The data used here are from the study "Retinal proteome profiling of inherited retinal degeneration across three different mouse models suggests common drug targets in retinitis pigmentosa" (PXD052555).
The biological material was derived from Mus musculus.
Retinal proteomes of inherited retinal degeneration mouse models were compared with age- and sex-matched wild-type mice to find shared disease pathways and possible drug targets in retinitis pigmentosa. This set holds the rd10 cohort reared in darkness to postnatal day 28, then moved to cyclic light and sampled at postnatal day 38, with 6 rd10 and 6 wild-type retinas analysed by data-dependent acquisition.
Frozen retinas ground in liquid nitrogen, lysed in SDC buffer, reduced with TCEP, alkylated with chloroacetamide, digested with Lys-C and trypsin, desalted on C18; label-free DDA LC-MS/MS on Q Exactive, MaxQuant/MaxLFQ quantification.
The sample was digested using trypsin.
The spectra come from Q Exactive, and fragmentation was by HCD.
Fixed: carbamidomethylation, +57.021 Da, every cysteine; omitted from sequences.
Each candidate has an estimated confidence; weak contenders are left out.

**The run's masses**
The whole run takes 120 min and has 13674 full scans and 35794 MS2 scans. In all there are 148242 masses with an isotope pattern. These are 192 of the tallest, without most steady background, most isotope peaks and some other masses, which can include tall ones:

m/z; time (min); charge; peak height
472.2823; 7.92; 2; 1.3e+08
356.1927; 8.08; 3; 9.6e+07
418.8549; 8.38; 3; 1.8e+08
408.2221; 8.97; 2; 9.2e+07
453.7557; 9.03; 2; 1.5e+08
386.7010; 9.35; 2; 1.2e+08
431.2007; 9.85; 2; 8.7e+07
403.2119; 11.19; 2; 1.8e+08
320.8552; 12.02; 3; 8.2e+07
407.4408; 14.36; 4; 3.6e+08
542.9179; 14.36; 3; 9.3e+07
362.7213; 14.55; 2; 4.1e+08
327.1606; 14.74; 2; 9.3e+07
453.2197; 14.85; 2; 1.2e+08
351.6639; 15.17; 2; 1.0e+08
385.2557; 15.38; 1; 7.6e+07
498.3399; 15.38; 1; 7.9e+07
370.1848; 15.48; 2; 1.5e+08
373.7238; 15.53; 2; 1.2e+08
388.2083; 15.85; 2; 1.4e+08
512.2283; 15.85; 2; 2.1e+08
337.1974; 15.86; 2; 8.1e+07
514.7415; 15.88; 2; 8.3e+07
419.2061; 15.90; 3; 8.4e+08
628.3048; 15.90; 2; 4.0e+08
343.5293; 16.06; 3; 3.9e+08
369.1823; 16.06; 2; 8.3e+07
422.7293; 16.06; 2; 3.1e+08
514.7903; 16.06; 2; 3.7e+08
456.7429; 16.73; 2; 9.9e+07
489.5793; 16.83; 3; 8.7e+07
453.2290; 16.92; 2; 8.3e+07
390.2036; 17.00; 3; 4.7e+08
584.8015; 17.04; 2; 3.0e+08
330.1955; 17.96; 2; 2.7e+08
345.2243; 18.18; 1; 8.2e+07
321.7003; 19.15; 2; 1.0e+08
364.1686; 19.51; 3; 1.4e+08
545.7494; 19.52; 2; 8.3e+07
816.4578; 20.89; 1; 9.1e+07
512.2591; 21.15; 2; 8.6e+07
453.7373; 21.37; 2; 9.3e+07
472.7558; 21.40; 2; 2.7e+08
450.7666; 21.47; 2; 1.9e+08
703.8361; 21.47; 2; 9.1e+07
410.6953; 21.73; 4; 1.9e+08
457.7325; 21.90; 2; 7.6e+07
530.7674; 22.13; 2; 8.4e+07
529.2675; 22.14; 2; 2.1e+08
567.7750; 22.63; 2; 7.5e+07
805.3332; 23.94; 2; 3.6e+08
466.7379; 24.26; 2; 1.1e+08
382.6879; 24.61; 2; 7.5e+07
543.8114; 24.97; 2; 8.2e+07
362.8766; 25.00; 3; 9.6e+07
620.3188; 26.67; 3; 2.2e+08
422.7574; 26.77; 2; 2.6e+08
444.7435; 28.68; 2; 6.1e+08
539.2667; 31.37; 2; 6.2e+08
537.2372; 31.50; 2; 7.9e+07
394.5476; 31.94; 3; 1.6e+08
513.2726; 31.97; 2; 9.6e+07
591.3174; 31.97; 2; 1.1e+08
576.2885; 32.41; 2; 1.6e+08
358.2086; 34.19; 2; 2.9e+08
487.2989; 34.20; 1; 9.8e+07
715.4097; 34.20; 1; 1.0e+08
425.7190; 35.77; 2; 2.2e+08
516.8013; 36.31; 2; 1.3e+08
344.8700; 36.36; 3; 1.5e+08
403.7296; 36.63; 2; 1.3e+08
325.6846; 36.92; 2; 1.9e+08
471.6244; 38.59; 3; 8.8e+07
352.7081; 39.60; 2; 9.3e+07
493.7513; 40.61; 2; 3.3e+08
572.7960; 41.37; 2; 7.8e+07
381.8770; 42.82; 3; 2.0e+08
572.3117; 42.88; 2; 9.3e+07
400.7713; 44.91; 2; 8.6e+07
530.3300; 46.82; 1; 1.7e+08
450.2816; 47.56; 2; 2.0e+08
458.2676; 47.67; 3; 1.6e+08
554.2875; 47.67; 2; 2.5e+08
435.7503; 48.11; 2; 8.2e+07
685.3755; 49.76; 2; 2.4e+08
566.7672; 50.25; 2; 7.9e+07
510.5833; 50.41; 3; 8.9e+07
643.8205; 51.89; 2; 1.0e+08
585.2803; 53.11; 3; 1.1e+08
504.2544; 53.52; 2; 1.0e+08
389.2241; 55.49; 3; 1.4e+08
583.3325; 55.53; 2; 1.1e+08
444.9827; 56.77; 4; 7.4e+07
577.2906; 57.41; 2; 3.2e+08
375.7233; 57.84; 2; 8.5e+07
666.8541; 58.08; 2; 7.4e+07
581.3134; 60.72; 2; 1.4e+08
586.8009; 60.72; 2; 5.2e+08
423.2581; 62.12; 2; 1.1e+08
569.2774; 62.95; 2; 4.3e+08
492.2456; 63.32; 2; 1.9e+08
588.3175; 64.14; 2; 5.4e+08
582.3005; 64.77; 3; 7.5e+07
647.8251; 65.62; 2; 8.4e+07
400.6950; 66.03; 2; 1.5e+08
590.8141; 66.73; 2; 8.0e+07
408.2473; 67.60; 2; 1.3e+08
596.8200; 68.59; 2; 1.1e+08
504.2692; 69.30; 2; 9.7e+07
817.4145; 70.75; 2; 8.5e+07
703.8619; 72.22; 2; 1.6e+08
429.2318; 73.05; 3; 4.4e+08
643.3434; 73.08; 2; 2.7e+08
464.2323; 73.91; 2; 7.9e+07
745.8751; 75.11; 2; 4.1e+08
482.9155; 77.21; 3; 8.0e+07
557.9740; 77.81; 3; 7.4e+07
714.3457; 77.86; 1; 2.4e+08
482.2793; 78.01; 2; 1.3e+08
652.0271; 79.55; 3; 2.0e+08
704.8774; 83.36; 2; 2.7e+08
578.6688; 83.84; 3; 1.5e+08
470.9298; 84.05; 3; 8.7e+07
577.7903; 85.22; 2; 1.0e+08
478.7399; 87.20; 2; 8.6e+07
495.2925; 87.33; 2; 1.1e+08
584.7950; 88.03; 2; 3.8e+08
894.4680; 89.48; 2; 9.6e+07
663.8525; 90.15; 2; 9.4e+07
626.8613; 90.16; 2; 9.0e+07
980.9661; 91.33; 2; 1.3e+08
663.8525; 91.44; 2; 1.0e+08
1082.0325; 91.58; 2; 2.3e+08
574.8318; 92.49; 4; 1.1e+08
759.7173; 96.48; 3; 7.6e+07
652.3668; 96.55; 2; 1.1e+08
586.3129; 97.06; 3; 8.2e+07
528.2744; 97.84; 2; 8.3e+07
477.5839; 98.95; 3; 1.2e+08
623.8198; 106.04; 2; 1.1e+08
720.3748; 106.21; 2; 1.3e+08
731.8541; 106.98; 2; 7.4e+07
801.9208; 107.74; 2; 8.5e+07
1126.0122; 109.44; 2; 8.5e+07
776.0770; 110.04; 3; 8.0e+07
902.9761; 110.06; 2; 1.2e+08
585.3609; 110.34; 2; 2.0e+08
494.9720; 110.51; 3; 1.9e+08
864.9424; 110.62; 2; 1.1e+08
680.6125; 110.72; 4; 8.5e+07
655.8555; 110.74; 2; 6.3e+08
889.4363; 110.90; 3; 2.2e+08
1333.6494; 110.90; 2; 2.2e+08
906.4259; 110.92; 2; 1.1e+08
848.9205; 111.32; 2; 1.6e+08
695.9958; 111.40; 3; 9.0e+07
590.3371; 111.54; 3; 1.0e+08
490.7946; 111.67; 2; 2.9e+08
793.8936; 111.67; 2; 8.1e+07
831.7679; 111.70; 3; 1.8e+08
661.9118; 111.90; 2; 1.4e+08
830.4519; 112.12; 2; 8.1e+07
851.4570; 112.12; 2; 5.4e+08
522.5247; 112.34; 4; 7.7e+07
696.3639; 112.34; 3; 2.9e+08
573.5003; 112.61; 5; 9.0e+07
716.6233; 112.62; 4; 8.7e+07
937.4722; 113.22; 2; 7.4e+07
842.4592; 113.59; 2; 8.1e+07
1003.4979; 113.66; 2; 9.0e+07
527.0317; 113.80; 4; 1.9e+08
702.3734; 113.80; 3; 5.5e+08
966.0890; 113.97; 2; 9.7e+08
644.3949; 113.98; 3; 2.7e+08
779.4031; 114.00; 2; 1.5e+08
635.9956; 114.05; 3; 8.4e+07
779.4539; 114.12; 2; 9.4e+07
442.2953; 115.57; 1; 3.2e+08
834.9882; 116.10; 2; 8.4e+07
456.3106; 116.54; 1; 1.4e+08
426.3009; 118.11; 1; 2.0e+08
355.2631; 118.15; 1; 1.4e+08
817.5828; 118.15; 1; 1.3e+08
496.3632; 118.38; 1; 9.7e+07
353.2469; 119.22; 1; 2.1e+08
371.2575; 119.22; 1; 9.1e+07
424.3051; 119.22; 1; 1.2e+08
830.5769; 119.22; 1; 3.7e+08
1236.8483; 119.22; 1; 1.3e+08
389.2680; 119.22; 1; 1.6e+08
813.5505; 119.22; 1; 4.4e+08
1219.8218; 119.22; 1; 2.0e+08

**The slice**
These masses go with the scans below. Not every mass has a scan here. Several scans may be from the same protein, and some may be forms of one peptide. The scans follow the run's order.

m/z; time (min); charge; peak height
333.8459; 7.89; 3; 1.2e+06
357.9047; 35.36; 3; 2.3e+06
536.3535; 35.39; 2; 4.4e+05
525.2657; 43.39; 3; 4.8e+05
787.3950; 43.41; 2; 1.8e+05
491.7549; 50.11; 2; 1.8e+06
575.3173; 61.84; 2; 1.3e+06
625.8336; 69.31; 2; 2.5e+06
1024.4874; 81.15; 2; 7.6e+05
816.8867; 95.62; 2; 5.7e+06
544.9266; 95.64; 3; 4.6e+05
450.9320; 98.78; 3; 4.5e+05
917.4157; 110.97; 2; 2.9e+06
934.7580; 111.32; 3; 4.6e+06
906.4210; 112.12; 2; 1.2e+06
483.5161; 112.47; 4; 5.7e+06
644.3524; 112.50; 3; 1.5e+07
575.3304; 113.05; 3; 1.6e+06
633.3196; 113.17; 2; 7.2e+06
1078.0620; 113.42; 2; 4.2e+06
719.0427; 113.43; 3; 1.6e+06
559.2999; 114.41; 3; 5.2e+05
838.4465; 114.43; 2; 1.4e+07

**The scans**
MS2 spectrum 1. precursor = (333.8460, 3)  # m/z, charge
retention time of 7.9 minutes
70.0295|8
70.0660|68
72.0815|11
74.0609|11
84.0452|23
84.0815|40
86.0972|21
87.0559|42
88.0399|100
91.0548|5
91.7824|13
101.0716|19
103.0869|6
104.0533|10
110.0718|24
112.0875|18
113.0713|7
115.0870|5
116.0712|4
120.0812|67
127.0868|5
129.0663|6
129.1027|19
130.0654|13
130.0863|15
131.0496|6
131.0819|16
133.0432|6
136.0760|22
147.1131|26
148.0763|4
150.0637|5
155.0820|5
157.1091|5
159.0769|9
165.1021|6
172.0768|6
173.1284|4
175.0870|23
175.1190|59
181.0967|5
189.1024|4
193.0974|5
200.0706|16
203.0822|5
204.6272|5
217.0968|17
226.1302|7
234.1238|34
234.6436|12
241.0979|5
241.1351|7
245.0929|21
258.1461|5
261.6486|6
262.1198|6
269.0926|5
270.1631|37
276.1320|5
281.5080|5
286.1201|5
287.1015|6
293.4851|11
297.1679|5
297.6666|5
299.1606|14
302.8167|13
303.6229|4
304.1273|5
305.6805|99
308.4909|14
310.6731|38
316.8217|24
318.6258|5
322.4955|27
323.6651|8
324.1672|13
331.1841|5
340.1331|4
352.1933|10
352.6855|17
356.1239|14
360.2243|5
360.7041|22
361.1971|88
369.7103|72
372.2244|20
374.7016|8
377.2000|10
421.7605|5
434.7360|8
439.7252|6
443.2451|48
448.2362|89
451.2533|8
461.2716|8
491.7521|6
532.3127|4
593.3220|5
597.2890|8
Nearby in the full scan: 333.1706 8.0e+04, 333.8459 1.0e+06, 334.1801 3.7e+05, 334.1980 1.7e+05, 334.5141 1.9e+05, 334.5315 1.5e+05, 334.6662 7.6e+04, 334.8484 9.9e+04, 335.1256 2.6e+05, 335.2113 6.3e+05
Candidate peptides:
1. NFQAAHRR, 0.99
From: PC4 and SFRS1-interacting protein (Psip1, Q99JF8)
Assignments:
m/z 84.0452: immonium Q-NH3
m/z 87.0559: a1
m/z 101.0716: immonium Q
m/z 110.0718: immonium H
m/z 112.0875: immonium R-NH3
m/z 120.0812: immonium F
m/z 157.1091: y1-H2O
m/z 175.1190: y1
m/z 226.1302: y3-NH3++
m/z 234.1238: a2
m/z 234.6436: y3++
m/z 245.0929: b2-NH3
m/z 261.6486: y4-NH3++
m/z 262.1198: b2
m/z 270.1631: y4++
m/z 297.1679: y5-NH3++
m/z 305.6805: y5++
m/z 361.1971: y6-NH3++
m/z 369.7103: y6++
m/z 434.7360: y7-NH3++
m/z 443.2451: y7++
m/z 451.2533: y3-NH3
m/z 593.3220: y5-NH3

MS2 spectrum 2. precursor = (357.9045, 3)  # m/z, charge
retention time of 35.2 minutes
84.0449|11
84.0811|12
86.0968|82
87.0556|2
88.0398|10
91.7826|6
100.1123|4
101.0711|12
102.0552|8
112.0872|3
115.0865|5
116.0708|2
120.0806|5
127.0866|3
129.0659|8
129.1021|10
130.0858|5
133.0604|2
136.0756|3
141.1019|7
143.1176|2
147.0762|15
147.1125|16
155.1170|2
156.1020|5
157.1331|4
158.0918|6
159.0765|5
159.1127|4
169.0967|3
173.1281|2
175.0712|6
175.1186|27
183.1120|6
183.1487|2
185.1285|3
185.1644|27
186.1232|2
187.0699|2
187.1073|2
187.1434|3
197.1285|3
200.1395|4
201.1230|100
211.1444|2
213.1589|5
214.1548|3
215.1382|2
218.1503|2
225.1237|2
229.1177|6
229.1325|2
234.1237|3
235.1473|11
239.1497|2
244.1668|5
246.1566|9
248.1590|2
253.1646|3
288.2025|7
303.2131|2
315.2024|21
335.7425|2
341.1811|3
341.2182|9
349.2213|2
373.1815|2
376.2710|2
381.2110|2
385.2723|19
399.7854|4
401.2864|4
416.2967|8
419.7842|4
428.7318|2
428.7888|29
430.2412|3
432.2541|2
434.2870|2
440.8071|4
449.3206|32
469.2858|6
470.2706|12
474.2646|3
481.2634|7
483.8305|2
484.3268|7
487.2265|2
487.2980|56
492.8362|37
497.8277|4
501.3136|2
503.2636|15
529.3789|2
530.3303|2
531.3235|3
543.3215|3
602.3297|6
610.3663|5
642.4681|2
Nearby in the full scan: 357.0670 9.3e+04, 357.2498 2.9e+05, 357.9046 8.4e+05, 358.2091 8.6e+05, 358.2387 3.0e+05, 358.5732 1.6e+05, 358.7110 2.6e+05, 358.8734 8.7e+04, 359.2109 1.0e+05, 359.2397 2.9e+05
Candidate peptides:
1. SSVRLLIRK, 0.99
From: S-arrestin (Sag, P20443)
Assignments:
m/z 84.0811: immonium K-NH3
m/z 86.0968: immonium L/I
m/z 112.0872: immonium R-NH3
m/z 129.1021: y1-H2O
m/z 130.0858: y1-NH3
m/z 147.0762: a2
m/z 147.1125: y1
m/z 175.0712: b2
m/z 200.1395: y3-NH3++
m/z 303.2131: y2
m/z 399.7854: y6++
m/z 416.2967: y3
m/z 430.2412: b4
m/z 440.8071: y7-NH3++
m/z 449.3206: y7++
m/z 483.8305: y8-H2O++
m/z 484.3268: y8-NH3++
m/z 492.8362: y8++
m/z 529.3789: y4
m/z 543.3215: b5
m/z 642.4681: y5

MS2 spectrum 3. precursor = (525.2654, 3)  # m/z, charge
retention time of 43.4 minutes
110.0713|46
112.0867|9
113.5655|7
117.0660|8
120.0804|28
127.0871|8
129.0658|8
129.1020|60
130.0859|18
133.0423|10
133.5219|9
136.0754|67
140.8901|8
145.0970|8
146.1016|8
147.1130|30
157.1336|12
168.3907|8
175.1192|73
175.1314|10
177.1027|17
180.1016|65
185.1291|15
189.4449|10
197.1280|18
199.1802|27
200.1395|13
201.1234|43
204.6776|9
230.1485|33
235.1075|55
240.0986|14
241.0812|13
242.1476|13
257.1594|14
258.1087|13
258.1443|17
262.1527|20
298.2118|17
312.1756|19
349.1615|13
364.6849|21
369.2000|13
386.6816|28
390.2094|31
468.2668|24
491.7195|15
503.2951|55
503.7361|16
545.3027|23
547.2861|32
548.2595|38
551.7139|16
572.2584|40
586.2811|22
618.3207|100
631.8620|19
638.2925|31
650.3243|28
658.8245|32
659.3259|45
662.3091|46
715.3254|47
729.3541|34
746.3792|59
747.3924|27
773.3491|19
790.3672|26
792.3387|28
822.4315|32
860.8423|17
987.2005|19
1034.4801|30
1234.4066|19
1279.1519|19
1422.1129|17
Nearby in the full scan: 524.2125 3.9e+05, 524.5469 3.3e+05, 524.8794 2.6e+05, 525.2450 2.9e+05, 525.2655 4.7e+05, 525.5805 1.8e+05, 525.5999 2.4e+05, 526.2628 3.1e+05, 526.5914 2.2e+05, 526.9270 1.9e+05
Candidate peptides:
1. AKEEQELQDIQSR, 0.99
From: Neuronal membrane glycoprotein M6-b (Gpm6b, P35803)
Assignments:
m/z 112.0867: immonium R-NH3
m/z 175.1192: y1
m/z 200.1395: b2
m/z 262.1527: y2
m/z 349.1615: b6-H2O++
m/z 364.6849: y6-H2O++
m/z 390.2094: y3
m/z 503.2951: y4
m/z 586.2811: b5
m/z 618.3207: y5
m/z 715.3254: b6
m/z 729.3541: y6-NH3
m/z 746.3792: y6

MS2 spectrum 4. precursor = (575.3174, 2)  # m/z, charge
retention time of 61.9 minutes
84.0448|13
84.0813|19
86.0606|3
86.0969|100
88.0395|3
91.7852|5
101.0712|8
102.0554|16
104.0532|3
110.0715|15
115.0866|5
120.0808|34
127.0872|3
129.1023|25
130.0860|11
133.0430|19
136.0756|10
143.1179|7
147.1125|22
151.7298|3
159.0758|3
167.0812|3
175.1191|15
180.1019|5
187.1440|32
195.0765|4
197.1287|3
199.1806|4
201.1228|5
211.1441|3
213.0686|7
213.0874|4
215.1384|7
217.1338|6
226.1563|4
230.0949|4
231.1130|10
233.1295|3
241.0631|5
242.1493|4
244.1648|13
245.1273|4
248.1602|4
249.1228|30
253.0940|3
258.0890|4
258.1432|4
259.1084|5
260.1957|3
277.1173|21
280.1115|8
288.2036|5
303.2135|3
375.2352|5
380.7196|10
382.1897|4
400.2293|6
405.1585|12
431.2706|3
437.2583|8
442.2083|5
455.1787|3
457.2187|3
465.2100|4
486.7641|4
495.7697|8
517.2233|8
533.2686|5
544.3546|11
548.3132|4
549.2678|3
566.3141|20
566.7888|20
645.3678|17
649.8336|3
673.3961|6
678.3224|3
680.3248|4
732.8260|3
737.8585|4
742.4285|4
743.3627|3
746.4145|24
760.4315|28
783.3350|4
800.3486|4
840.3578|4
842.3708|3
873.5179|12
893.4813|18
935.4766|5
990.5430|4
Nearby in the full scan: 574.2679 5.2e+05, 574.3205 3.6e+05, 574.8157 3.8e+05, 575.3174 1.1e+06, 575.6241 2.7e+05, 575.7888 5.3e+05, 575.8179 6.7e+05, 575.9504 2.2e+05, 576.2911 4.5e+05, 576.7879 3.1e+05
Candidate peptides:
1. EFLSELQRK, 0.99
From: Septin-8 (Septin8, Q8CHH9)
Assignments:
m/z 84.0448: immonium E-H2O
m/z 84.0813: immonium K-NH3
m/z 86.0969: immonium L/I
m/z 101.0712: immonium Q
m/z 102.0554: a1
m/z 120.0808: immonium F
m/z 129.1023: y1-H2O
m/z 130.0860: y1-NH3
m/z 147.1125: y1
m/z 201.1228: int LS
m/z 242.1493: int LQ
m/z 249.1228: a2
m/z 259.1084: b2-H2O
m/z 277.1173: b2
m/z 303.2135: y2
m/z 380.7196: y6++
m/z 431.2706: y3
m/z 437.2583: y7++
m/z 544.3546: y4
m/z 566.3141: parent-H2O++
m/z 673.3961: y5
m/z 760.4315: y6
m/z 873.5179: y7
Another precursor seems to contribute: CPFTGNVSIR [z=2] - y1 175.1191, b2 258.0890, y2 288.2036, y3 375.2352, b3 405.1585, y6 645.3678, y7 746.4145, y8 893.4813

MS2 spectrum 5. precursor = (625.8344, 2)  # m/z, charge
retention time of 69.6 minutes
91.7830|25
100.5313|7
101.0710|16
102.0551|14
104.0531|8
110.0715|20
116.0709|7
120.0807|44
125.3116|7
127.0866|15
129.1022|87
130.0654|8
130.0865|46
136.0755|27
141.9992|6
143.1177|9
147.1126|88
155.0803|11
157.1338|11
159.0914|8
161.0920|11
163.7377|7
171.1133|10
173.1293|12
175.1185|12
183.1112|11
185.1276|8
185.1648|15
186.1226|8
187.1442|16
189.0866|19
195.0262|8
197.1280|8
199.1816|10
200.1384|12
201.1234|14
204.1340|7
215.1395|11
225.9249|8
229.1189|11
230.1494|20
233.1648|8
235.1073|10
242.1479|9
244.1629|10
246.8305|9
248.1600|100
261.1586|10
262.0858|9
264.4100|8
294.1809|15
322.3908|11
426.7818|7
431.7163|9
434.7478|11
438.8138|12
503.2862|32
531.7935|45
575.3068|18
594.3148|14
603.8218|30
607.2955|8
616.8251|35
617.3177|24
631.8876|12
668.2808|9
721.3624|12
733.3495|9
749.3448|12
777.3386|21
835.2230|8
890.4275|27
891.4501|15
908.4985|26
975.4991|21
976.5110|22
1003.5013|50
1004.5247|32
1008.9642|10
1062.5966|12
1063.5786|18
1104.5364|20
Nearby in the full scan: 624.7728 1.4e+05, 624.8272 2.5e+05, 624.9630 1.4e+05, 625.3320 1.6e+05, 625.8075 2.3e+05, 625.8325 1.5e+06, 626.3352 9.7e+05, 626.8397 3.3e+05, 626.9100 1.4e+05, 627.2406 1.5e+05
Candidate peptides: no reliable match

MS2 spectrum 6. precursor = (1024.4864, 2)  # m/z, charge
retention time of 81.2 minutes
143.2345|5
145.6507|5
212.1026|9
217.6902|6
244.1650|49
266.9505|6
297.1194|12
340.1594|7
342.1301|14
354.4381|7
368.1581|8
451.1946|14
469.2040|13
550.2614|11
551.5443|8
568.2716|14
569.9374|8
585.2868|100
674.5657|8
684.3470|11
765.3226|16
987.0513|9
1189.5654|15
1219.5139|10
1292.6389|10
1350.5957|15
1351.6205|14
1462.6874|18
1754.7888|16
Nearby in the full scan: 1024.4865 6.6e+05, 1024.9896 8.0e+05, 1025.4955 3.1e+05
Candidate peptides:
1. EQGATVLCGGEVYVPEDPK, 0.90
From: 4-trimethylaminobutyraldehyde dehydrogenase (Aldh9a1, Q9JLJ2)
Assignments:
m/z 244.1650: y2
m/z 297.1194: b3-H2O
m/z 342.1301: int PED
m/z 368.1581: b4-H2O
m/z 469.2040: b5-H2O
m/z 568.2716: b6-H2O
m/z 585.2868: y5
m/z 684.3470: y6
m/z 1189.5654: y11
m/z 1462.6874: y13

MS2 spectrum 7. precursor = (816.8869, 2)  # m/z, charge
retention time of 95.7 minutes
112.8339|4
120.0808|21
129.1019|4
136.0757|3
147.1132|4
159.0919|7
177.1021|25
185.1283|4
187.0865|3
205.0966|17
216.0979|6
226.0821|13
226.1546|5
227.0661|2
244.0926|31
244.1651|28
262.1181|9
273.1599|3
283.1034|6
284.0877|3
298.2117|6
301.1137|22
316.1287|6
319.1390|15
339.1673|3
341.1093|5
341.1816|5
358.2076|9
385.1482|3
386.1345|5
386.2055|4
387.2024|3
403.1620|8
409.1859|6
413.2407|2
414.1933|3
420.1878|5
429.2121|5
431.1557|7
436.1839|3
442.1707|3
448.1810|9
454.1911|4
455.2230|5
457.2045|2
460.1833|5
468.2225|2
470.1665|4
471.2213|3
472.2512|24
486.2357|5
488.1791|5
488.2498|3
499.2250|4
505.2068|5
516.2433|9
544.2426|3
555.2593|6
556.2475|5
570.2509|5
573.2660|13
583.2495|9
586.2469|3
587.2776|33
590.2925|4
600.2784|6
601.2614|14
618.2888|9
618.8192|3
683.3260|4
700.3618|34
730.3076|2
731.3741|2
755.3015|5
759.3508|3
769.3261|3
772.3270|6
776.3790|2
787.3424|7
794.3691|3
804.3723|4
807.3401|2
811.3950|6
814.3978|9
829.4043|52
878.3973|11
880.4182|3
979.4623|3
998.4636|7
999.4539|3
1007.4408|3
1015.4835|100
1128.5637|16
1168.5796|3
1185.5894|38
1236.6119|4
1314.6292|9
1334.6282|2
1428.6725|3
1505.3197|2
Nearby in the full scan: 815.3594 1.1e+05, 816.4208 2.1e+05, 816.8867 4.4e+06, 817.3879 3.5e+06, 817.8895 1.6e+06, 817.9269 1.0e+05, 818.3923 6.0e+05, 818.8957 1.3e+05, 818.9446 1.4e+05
Candidate peptides:
1. GFNEGLWEIDNNPK, 0.99
From: PC4 and SFRS1-interacting protein (Psip1, Q99JF8)
Assignments:
m/z 120.0808: immonium F
m/z 129.1019: y1-H2O
m/z 147.1132: y1
m/z 159.0919: immonium W
m/z 177.1021: a2
m/z 187.0865: b2-H2O
m/z 205.0966: b2
m/z 216.0979: int NE-CO
m/z 226.0821: int NE-H2O
m/z 226.1546: y2-H2O
m/z 244.0926: int NE
m/z 244.1651: y2
m/z 262.1181: int FN
m/z 283.1034: int NEG-H2O
m/z 301.1137: int NEG
m/z 316.1287: int WE
m/z 319.1390: b3
m/z 341.1816: y3-NH3
m/z 358.2076: y3
m/z 420.1878: a4
m/z 429.2121: int LWE
m/z 431.1557: b4-NH3
m/z 448.1810: b4
m/z 455.2230: y4-NH3
m/z 457.2045: int IDNN
m/z 472.2512: y4
m/z 486.2357: int EGLW
m/z 488.1791: b5-NH3
m/z 505.2068: b5
m/z 544.2426: int WEID
m/z 570.2509: y5-NH3
m/z 587.2776: y5
m/z 590.2925: a6
m/z 600.2784: b6-H2O
m/z 601.2614: b6-NH3
m/z 618.2888: b6
m/z 700.3618: y6
m/z 787.3424: b7-NH3
m/z 804.3723: b7
m/z 811.3950: y7-H2O
m/z 829.4043: y7
m/z 998.4636: y8-NH3
m/z 1015.4835: y8
m/z 1128.5637: y9
m/z 1185.5894: y10
m/z 1314.6292: y11
m/z 1428.6725: y12

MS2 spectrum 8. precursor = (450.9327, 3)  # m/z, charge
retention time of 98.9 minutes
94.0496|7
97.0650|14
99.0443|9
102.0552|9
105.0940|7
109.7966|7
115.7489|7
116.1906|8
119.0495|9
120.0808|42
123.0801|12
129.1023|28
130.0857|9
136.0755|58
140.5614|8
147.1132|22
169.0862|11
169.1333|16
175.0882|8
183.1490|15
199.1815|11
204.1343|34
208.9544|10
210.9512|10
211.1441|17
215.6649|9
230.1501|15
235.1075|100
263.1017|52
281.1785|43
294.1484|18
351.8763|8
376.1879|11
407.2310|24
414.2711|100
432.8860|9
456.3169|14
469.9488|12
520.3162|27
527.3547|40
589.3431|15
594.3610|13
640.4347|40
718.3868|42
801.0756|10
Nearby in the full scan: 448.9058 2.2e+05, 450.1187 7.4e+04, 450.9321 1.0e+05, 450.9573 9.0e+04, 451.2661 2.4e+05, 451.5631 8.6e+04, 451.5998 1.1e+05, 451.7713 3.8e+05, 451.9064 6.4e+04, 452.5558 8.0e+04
Candidate peptides:
1. YGRIVEILLM[Oxidation]K, 0.99
From: RNA binding motif protein, X-linked-like-1 (Rbmxl1, Q91VM5)
Assignments:
m/z 102.0552: immonium E
m/z 129.1023: y1-H2O
m/z 130.0857: y1-NH3
m/z 136.0755: immonium Y
m/z 147.1132: y1
m/z 230.1501: y2-CH4SO
m/z 294.1484: y2
m/z 407.2310: y3
m/z 456.3169: y4-CH4SO
m/z 520.3162: y4
m/z 589.3431: b5
m/z 594.3610: y10++
m/z 718.3868: b6
Another precursor seems to contribute: DFLIPIGK [z=2] - y2 204.1343, b2 263.1017, b3 376.1879, y4 414.2711, y5 527.3547, y6 640.4347

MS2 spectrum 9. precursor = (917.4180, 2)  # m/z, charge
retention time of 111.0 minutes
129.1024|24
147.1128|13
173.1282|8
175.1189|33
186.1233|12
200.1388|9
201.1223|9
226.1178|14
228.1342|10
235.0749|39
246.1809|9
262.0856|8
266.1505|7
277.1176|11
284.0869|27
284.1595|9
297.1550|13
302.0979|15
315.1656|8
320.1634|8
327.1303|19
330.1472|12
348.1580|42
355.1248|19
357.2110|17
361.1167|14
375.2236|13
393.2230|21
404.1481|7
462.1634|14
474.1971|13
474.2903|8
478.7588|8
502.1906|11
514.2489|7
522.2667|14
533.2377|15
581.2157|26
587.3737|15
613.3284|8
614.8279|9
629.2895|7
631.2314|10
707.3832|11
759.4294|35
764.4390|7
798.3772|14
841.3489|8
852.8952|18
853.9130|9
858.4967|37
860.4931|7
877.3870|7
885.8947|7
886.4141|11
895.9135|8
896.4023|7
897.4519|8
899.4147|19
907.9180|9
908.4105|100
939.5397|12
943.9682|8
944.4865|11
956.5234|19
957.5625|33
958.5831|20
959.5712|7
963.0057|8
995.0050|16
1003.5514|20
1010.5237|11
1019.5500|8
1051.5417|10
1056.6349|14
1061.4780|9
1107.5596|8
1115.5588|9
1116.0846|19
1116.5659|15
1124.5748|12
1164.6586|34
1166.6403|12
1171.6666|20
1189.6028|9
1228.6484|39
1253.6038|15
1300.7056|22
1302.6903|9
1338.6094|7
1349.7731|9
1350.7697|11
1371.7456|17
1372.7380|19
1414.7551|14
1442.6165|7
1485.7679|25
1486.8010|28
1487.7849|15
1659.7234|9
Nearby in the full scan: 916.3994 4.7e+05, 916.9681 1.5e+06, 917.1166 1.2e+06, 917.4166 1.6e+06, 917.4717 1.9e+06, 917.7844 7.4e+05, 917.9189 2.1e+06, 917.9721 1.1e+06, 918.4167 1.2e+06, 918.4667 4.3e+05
Candidate peptides:
1. ESVQDENLVFEEFAR plus a sodium ion in place of a proton (+21.982 Da), site not determined, 0.75
From: S-arrestin (Sag, P20443), if the peptide is right
Assignments:
m/z 175.1189: y1
m/z 393.2230: y3
m/z 522.2667: y4
m/z 581.2157: b5
m/z 798.3772: y6
m/z 897.4519: y7
m/z 908.4105: parent-H2O++
m/z 1010.5237: y8
m/z 1107.5596: y9-NH3
m/z 1124.5748: y9
m/z 1253.6038: y10
m/z 1659.7234: b14

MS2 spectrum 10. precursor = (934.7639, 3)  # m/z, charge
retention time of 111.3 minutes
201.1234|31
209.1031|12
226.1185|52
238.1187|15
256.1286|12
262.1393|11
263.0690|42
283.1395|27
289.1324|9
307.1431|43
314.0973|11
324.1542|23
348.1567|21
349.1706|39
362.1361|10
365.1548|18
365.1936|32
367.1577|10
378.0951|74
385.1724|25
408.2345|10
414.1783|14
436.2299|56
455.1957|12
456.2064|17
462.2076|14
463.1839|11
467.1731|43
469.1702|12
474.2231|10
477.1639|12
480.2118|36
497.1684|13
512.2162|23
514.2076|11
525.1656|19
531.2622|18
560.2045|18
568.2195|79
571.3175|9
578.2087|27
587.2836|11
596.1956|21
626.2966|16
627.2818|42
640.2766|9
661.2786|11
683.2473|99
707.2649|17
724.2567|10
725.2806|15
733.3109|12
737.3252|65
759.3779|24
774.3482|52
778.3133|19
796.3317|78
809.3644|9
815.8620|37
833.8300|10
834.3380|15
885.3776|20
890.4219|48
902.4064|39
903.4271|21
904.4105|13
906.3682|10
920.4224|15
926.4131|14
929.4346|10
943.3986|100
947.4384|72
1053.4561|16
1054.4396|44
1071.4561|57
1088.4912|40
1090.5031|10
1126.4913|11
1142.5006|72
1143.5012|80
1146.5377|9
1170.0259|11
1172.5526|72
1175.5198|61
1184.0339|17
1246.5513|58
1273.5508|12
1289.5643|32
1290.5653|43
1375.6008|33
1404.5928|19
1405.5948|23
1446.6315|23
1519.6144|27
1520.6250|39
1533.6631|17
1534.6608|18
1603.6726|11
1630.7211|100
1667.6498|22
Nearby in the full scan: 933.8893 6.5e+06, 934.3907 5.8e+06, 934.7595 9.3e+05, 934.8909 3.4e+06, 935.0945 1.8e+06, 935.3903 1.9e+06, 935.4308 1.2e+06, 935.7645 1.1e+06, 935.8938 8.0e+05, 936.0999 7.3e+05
Candidate peptides:
1. VQHAPPEMGPQPSAEASWQFFMSDK, 0.99
From: S-arrestin (Sag, P20443)
Assignments:
m/z 238.1187: int PSA-H2O
m/z 256.1286: int PSA
m/z 262.1393: y2
m/z 283.1395: int GPQ
m/z 324.1542: int PPE
m/z 349.1706: y3
m/z 365.1936: b3
m/z 385.1724: int PSAE
m/z 408.2345: a4
m/z 414.1783: int MGPQ
m/z 436.2299: b4
m/z 455.1957: int PPEM
m/z 456.2064: int PSAEA
m/z 463.1839: y4-NH3
m/z 474.2231: b9++
m/z 480.2118: y4
m/z 512.2162: int PPEMG
m/z 626.2966: b12-H2O++
m/z 627.2818: y5
m/z 640.2766: int PEMGPQ
m/z 759.3779: b7
m/z 774.3482: y6
m/z 815.8620: y14++
m/z 885.3776: y7-NH3
m/z 890.4219: b8
m/z 902.4064: y7
m/z 929.4346: b9-H2O
m/z 947.4384: b9
m/z 1071.4561: y8-NH3
m/z 1088.4912: y8
m/z 1126.4913: y20-H2O++
m/z 1172.5526: b11
m/z 1175.5198: y9
m/z 1184.0339: y21++
m/z 1246.5513: y10
m/z 1375.6008: y11
m/z 1446.6315: y12
m/z 1533.6631: y13
m/z 1534.6608: y13 isotope
m/z 1630.7211: y14

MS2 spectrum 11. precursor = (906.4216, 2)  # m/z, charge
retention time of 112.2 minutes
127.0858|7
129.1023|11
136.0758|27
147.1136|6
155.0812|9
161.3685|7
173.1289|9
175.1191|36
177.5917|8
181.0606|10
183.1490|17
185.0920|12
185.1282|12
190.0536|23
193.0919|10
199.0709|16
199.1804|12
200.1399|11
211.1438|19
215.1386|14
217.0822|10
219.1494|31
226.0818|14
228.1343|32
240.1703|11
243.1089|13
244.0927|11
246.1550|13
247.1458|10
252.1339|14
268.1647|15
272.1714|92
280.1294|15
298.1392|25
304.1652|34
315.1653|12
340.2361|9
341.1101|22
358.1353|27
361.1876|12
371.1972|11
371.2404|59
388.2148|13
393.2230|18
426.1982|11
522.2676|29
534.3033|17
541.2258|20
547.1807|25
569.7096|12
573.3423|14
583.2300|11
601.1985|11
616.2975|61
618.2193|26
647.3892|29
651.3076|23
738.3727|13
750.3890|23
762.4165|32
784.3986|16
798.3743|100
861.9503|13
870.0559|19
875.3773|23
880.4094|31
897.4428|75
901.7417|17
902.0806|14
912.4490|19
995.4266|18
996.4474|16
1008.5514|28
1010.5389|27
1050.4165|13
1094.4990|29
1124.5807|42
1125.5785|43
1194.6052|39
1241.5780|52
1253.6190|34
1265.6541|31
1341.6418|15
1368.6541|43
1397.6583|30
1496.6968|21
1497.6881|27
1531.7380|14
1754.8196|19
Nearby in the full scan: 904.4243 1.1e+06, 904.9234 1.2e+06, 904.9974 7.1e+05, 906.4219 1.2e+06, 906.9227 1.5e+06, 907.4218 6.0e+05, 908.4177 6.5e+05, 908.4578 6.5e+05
Candidate peptides:
1. ESVQDENLVFEEFAR, 0.90
From: S-arrestin (Sag, P20443)
Assignments:
m/z 175.1191: y1
m/z 199.0709: b2-H2O
m/z 217.0822: b2
m/z 246.1550: y2
m/z 298.1392: b3-H2O
m/z 315.1653: int SVQ
m/z 393.2230: y3
m/z 426.1982: b4-H2O
m/z 522.2676: y4
m/z 541.2258: b5-H2O
m/z 651.3076: y5
m/z 798.3743: y6
m/z 880.4094: y7-NH3
m/z 897.4428: y7
m/z 996.4474: b9-H2O
m/z 1010.5389: y8
m/z 1124.5807: y9
m/z 1125.5785: y9 isotope
m/z 1253.6190: y10
m/z 1368.6541: y11
m/z 1496.6968: y12
m/z 1497.6881: y12 isotope

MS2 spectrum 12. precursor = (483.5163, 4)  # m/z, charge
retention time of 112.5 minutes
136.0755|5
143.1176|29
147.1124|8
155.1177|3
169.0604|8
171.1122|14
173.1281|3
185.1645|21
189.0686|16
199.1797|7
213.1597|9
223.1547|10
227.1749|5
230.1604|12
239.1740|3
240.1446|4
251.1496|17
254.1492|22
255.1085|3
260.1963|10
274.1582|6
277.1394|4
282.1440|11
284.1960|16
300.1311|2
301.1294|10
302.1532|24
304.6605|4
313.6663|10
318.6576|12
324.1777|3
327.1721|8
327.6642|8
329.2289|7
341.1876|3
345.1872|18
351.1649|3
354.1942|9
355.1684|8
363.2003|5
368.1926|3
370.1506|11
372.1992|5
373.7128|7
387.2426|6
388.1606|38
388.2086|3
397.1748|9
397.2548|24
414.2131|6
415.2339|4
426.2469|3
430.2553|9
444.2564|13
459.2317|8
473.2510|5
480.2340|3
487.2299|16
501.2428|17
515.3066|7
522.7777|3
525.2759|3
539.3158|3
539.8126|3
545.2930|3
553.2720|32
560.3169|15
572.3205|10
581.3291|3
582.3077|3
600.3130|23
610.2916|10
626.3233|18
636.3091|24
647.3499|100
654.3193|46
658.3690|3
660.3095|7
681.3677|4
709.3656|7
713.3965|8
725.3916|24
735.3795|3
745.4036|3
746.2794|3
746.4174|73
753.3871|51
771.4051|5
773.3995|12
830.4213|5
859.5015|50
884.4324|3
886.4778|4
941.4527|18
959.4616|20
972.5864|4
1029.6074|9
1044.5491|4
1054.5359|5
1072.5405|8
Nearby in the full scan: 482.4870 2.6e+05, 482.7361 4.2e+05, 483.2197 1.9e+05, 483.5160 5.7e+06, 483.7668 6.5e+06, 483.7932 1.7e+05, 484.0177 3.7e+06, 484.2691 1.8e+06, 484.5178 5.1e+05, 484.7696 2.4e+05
Candidate peptides:
1. EGIDRTVMGILVSYHIK, 0.99
From: S-arrestin (Sag, P20443)
Assignments:
m/z 136.0755: immonium Y
m/z 143.1176: int GI-CO
m/z 147.1124: y1
m/z 169.0604: b2-H2O
m/z 171.1122: int GI
m/z 185.1645: int LV-CO
m/z 189.0686: int MG
m/z 199.1797: int IL-CO
m/z 213.1597: int LV
m/z 223.1547: int HI-CO
m/z 227.1749: int IL
m/z 251.1496: int HI
m/z 260.1963: y2
m/z 277.1394: b5-H2O++
m/z 282.1440: b3-H2O
m/z 284.1960: int GIL
m/z 301.1294: int YH
m/z 302.1532: int MGI
m/z 324.1777: y5++
m/z 327.6642: b6-H2O++
m/z 370.1506: int SYH-H2O
m/z 373.7128: y6++
m/z 388.1606: int SYH
m/z 397.1748: b4-H2O
m/z 397.2548: y3
m/z 414.2131: int YHI
m/z 415.2339: int MGIL
m/z 430.2553: y7++
m/z 480.2340: b9++
m/z 487.2299: int VSYH
m/z 501.2428: int SYHI
m/z 515.3066: y9++
m/z 553.2720: b5-H2O
m/z 560.3169: y4
m/z 647.3499: y5
m/z 654.3193: b6-H2O
m/z 746.4174: y6
m/z 753.3871: b7-H2O
m/z 771.4051: b7
m/z 859.5015: y7
m/z 884.4324: b8-H2O
m/z 941.4527: b9-H2O
m/z 959.4616: b9
m/z 972.5864: y8
m/z 1029.6074: y9
m/z 1044.5491: a10
m/z 1054.5359: b10-H2O
m/z 1072.5405: b10

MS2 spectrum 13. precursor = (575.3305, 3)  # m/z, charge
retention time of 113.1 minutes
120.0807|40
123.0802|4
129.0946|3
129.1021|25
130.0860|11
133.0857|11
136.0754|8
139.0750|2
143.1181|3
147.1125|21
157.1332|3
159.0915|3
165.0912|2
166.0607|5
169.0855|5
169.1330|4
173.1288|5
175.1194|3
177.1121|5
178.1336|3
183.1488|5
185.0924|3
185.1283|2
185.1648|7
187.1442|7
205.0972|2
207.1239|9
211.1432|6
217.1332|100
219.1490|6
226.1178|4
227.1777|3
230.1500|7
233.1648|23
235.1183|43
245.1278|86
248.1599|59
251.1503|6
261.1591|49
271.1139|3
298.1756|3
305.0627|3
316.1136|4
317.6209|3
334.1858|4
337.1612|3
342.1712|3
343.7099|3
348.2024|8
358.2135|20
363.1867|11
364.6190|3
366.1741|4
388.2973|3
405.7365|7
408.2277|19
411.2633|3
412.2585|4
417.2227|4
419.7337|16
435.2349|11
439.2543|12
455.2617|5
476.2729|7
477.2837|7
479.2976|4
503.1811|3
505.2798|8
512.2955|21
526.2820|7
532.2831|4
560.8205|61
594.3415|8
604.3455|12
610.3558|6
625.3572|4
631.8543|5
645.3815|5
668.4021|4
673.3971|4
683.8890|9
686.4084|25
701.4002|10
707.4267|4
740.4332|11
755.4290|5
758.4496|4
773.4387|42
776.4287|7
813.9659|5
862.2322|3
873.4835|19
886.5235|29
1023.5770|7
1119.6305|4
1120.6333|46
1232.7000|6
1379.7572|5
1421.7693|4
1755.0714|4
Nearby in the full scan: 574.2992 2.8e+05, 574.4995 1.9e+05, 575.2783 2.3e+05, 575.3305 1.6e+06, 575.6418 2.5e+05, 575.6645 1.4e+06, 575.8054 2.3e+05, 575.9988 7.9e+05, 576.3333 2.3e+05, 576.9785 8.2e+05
Candidate peptides:
1. PFIFVPHISPLLDTK, 0.99
From: Secernin-3 (Scrn3, Q3TMH2)
Assignments:
m/z 120.0807: immonium F
m/z 129.1021: y1-H2O
m/z 130.0860: y1-NH3
m/z 147.1125: y1
m/z 183.1488: int PL-CO
m/z 185.0924: int SP
m/z 207.1239: int PH-CO
m/z 211.1432: int PL
m/z 217.1332: a2
m/z 230.1500: y2-H2O
m/z 233.1648: int FI-CO
m/z 235.1183: int PH
m/z 245.1278: b2
m/z 248.1599: y2
m/z 251.1503: int HI
m/z 261.1591: int FI
m/z 298.1756: int ISP
m/z 334.1858: int VPH
m/z 343.7099: y6++
m/z 348.2024: int PHI
m/z 358.2135: b3
m/z 363.1867: y3
m/z 408.2277: int FIF
m/z 419.7337: b7++
m/z 435.2349: int PHIS
m/z 439.2543: int PLLD
m/z 476.2729: y4
m/z 477.2837: a4
m/z 505.2798: b4
m/z 512.2955: y9++
m/z 532.2831: int PHISP
m/z 560.8205: y10++
m/z 604.3455: b5
m/z 610.3558: y11++
m/z 668.4021: y6-H2O
m/z 683.8890: y12++
m/z 686.4084: y6
m/z 701.4002: b6
m/z 740.4332: y13++
m/z 755.4290: y7-H2O
m/z 773.4387: y7
m/z 813.9659: y14++
m/z 886.5235: y8
m/z 1023.5770: y9
m/z 1120.6333: y10

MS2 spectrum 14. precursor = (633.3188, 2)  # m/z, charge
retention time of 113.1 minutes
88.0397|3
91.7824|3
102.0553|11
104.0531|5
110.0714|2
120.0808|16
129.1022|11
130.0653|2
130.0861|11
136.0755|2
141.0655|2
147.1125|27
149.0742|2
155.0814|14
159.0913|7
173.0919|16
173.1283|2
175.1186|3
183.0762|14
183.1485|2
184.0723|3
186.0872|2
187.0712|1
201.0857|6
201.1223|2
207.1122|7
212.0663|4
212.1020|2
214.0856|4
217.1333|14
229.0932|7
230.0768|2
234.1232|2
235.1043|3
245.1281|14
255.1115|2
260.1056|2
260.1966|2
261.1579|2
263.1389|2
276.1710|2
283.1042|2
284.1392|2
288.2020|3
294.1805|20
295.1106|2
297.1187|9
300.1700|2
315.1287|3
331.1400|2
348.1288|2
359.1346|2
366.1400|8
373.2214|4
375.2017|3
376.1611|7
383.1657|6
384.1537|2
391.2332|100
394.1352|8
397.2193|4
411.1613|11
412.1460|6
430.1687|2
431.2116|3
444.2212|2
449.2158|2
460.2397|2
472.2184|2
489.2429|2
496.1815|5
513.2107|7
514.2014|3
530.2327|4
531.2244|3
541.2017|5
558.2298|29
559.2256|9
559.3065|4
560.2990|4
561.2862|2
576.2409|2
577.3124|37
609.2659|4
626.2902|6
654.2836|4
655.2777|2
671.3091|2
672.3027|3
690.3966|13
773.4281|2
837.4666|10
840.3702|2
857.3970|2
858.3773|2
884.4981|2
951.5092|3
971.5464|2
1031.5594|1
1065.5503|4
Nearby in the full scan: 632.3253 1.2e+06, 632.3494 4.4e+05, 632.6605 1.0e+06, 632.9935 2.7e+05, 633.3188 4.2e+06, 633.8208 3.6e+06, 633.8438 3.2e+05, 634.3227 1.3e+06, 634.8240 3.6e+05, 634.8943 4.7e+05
Candidate peptides:
1. EANNFLWPFK, 0.99
From: Large ribosomal subunit protein uL30 (Rpl7, P14148)
Assignments:
m/z 102.0553: a1
m/z 120.0808: immonium F
m/z 129.1022: y1-H2O
m/z 130.0861: y1-NH3
m/z 147.1125: y1
m/z 159.0913: immonium W
m/z 173.0919: a2
m/z 183.0762: b2-H2O
m/z 186.0872: int AN
m/z 201.0857: b2
m/z 217.1333: int PF-CO
m/z 229.0932: int NN
m/z 245.1281: int PF
m/z 261.1579: int FL
m/z 276.1710: y2-H2O
m/z 284.1392: int WP
m/z 294.1805: y2
m/z 297.1187: b3-H2O
m/z 300.1700: int LW
m/z 315.1287: b3
m/z 373.2214: y3-H2O
m/z 375.2017: int NFL
m/z 376.1611: int NNF
m/z 391.2332: y3
m/z 411.1613: b4-H2O
m/z 412.1460: b4-NH3
m/z 489.2429: int NNFL
m/z 558.2298: b5-H2O
m/z 576.2409: b5
m/z 577.3124: y4
m/z 671.3091: b6-H2O
m/z 672.3027: b6-NH3
m/z 690.3966: y5
m/z 837.4666: y6
m/z 857.3970: b7-H2O
m/z 858.3773: b7-NH3
m/z 951.5092: y7
m/z 1065.5503: y8

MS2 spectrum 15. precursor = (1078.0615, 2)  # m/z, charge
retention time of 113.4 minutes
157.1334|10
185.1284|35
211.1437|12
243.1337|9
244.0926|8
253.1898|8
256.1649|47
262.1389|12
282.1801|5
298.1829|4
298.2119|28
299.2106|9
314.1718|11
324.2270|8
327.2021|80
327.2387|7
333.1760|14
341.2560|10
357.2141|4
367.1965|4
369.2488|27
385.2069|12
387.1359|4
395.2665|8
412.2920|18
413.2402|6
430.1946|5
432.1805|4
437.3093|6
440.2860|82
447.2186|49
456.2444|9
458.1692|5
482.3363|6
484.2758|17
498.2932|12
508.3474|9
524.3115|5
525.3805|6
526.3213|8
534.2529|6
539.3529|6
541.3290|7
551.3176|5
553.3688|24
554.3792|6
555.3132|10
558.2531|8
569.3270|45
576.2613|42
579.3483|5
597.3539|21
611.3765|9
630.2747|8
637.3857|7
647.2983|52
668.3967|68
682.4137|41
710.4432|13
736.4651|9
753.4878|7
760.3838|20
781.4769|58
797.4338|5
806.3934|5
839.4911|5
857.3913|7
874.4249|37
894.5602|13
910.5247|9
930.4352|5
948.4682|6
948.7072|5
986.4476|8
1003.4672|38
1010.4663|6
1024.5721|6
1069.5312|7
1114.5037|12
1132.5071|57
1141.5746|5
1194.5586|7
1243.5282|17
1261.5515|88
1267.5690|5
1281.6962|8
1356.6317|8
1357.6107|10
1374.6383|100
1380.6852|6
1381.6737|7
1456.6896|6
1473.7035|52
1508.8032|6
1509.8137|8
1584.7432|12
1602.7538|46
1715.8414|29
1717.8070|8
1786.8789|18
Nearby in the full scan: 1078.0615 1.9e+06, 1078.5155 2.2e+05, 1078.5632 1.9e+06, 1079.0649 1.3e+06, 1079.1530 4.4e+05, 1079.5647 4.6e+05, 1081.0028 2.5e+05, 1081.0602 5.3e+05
Candidate peptides:
1. IAIAALEVLEEENLAENADK, 0.99
From: Ornithine aminotransferase, mitochondrial (Oat, P29758)
Assignments:
m/z 157.1334: a2
m/z 185.1284: b2
m/z 243.1337: int LE
m/z 244.0926: int EN
m/z 256.1649: int AIA
m/z 262.1389: y2
m/z 298.2119: b3
m/z 314.1718: int ALE
m/z 327.2021: int AIAA
m/z 333.1760: y3
m/z 341.2560: a4
m/z 369.2488: b4
m/z 385.2069: int AALE
m/z 412.2920: a5
m/z 413.2402: int ALEV
m/z 430.1946: y4-NH3
m/z 440.2860: b5
m/z 447.2186: y4
m/z 553.3688: b6
m/z 558.2531: y5-H2O
m/z 576.2613: y5
m/z 630.2747: y6-NH3
m/z 647.2983: y6
m/z 682.4137: b7
m/z 753.4878: a8
m/z 760.3838: y7
m/z 781.4769: b8
m/z 857.3913: y8-NH3
m/z 874.4249: y8
m/z 894.5602: b9
m/z 986.4476: y9-NH3
m/z 1003.4672: y9
m/z 1114.5037: y10-H2O
m/z 1132.5071: y10
m/z 1243.5282: y11-H2O
m/z 1261.5515: y11
m/z 1281.6962: b12
m/z 1356.6317: y12-H2O
m/z 1357.6107: y12-NH3
m/z 1374.6383: y12
m/z 1456.6896: y13-NH3
m/z 1473.7035: y13
m/z 1508.8032: b14
m/z 1509.8137: b14 isotope
m/z 1584.7432: y14-H2O
m/z 1602.7538: y14
m/z 1715.8414: y15
m/z 1786.8789: y16

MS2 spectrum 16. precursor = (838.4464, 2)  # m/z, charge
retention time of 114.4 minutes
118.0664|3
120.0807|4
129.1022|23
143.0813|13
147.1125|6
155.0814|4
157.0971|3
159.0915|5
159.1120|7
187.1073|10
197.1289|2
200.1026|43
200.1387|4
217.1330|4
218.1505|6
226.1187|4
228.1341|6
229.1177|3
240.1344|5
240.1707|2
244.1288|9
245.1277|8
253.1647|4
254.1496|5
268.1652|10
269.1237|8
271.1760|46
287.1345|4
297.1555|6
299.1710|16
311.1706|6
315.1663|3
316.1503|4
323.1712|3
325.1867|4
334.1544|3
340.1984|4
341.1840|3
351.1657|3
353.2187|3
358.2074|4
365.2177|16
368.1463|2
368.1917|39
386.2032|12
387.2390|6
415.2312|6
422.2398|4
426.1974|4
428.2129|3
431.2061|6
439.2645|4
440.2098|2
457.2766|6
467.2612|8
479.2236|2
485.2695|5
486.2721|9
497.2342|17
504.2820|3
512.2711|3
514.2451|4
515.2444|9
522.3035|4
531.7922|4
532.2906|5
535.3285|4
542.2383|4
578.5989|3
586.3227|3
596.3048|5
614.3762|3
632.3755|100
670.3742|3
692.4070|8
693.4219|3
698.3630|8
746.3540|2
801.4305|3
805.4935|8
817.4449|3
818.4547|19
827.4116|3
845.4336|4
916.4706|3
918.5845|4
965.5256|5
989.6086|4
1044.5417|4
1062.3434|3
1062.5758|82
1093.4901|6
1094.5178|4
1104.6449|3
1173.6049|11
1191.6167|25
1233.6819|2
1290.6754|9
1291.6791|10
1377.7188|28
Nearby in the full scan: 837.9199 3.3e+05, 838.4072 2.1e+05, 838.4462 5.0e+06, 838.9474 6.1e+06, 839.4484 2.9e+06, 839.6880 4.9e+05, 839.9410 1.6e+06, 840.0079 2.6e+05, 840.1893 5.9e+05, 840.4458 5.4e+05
Candidate peptides:
1. AAGVSVEPFWPGLFAK, 0.99
From: Large ribosomal subunit protein P1 (Rplp1, P47955)
Assignments:
m/z 120.0807: immonium F
m/z 129.1022: y1-H2O
m/z 143.0813: b2
m/z 147.1125: y1
m/z 155.0814: int PG
m/z 157.0971: int GV
m/z 159.0915: immonium W
m/z 159.1120: int VS-CO
m/z 187.1073: int VS
m/z 200.1026: b3
m/z 200.1387: y2-H2O
m/z 217.1330: int PF-CO
m/z 218.1505: y2
m/z 226.1187: int GVS-H2O
m/z 228.1341: int AGV
m/z 229.1177: int VE
m/z 244.1288: int GVS
m/z 245.1277: int PF
m/z 268.1652: int PGL
m/z 271.1760: a4
m/z 299.1710: b4
m/z 315.1663: int AGVS
m/z 316.1503: int SVE
m/z 334.1544: int FW
m/z 358.2074: a5
m/z 365.2177: y3
m/z 368.1917: b5-H2O
m/z 386.2032: b5
m/z 415.2312: int PGLF
m/z 431.2061: int PFW
m/z 457.2766: a6
m/z 467.2612: b6-H2O
m/z 485.2695: b6
m/z 486.2721: int PGLFA
m/z 531.7922: y9++
m/z 532.2906: y9++ isotope
m/z 535.3285: y5
m/z 632.3755: y6
m/z 698.3630: int PFWPGL
m/z 801.4305: y7-NH3
m/z 818.4547: y7
m/z 965.5256: y8
m/z 1062.5758: y9
m/z 1173.6049: y10-H2O
m/z 1191.6167: y10
m/z 1290.6754: y11
m/z 1291.6791: y11 isotope
m/z 1377.7188: y12

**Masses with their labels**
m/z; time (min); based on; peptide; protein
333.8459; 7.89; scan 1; NFQAAHRR; Psip1
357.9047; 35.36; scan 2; SSVRLLIRK; Sag
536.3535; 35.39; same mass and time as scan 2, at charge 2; SSVRLLIRK; Sag
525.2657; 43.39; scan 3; AKEEQELQDIQSR; Gpm6b
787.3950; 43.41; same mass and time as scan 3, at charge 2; AKEEQELQDIQSR; Gpm6b
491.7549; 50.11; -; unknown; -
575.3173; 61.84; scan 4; EFLSELQRK; Septin8
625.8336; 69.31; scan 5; unknown; -
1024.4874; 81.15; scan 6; EQGATVLCGGEVYVPEDPK; Aldh9a1
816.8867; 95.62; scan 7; GFNEGLWEIDNNPK; Psip1
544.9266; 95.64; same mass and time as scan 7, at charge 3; GFNEGLWEIDNNPK; Psip1
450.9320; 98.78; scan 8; YGRIVEILLM[Oxidation]K; Rbmxl1
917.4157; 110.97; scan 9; ESVQDENLVFEEFAR and a sodium ion in place of a proton (+21.982 Da), position not fixed by the fragments (uncertain); Sag, if the peptide is right
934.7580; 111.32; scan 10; VQHAPPEMGPQPSAEASWQFFMSDK; Sag
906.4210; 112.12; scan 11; ESVQDENLVFEEFAR; Sag
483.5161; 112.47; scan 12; EGIDRTVMGILVSYHIK; Sag
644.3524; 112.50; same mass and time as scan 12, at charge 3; EGIDRTVMGILVSYHIK; Sag
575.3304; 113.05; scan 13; PFIFVPHISPLLDTK; Scrn3
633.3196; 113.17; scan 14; EANNFLWPFK; Rpl7
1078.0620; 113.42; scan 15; IAIAALEVLEEENLAENADK; Oat
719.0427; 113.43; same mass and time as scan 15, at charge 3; IAIAALEVLEEENLAENADK; Oat
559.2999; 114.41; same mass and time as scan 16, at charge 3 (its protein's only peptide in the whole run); AAGVSVEPFWPGLFAK; Rplp1 (rests on one peptide)
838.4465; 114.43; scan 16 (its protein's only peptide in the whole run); AAGVSVEPFWPGLFAK; Rplp1 (rests on one peptide)

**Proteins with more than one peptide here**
- Scans 1 and 7: 2 peptides of PC4 and SFRS1-interacting protein (Psip1, Q99JF8). These scans cover residues 76-89 and 291-298 of its 528 residues.
- Scans 2, 10, 11 and 12: 4 peptides of S-arrestin (Sag, P20443). These scans cover residues 169-202, 315-331 and 367-381 of its 403 residues. Scan 9 may belong here too.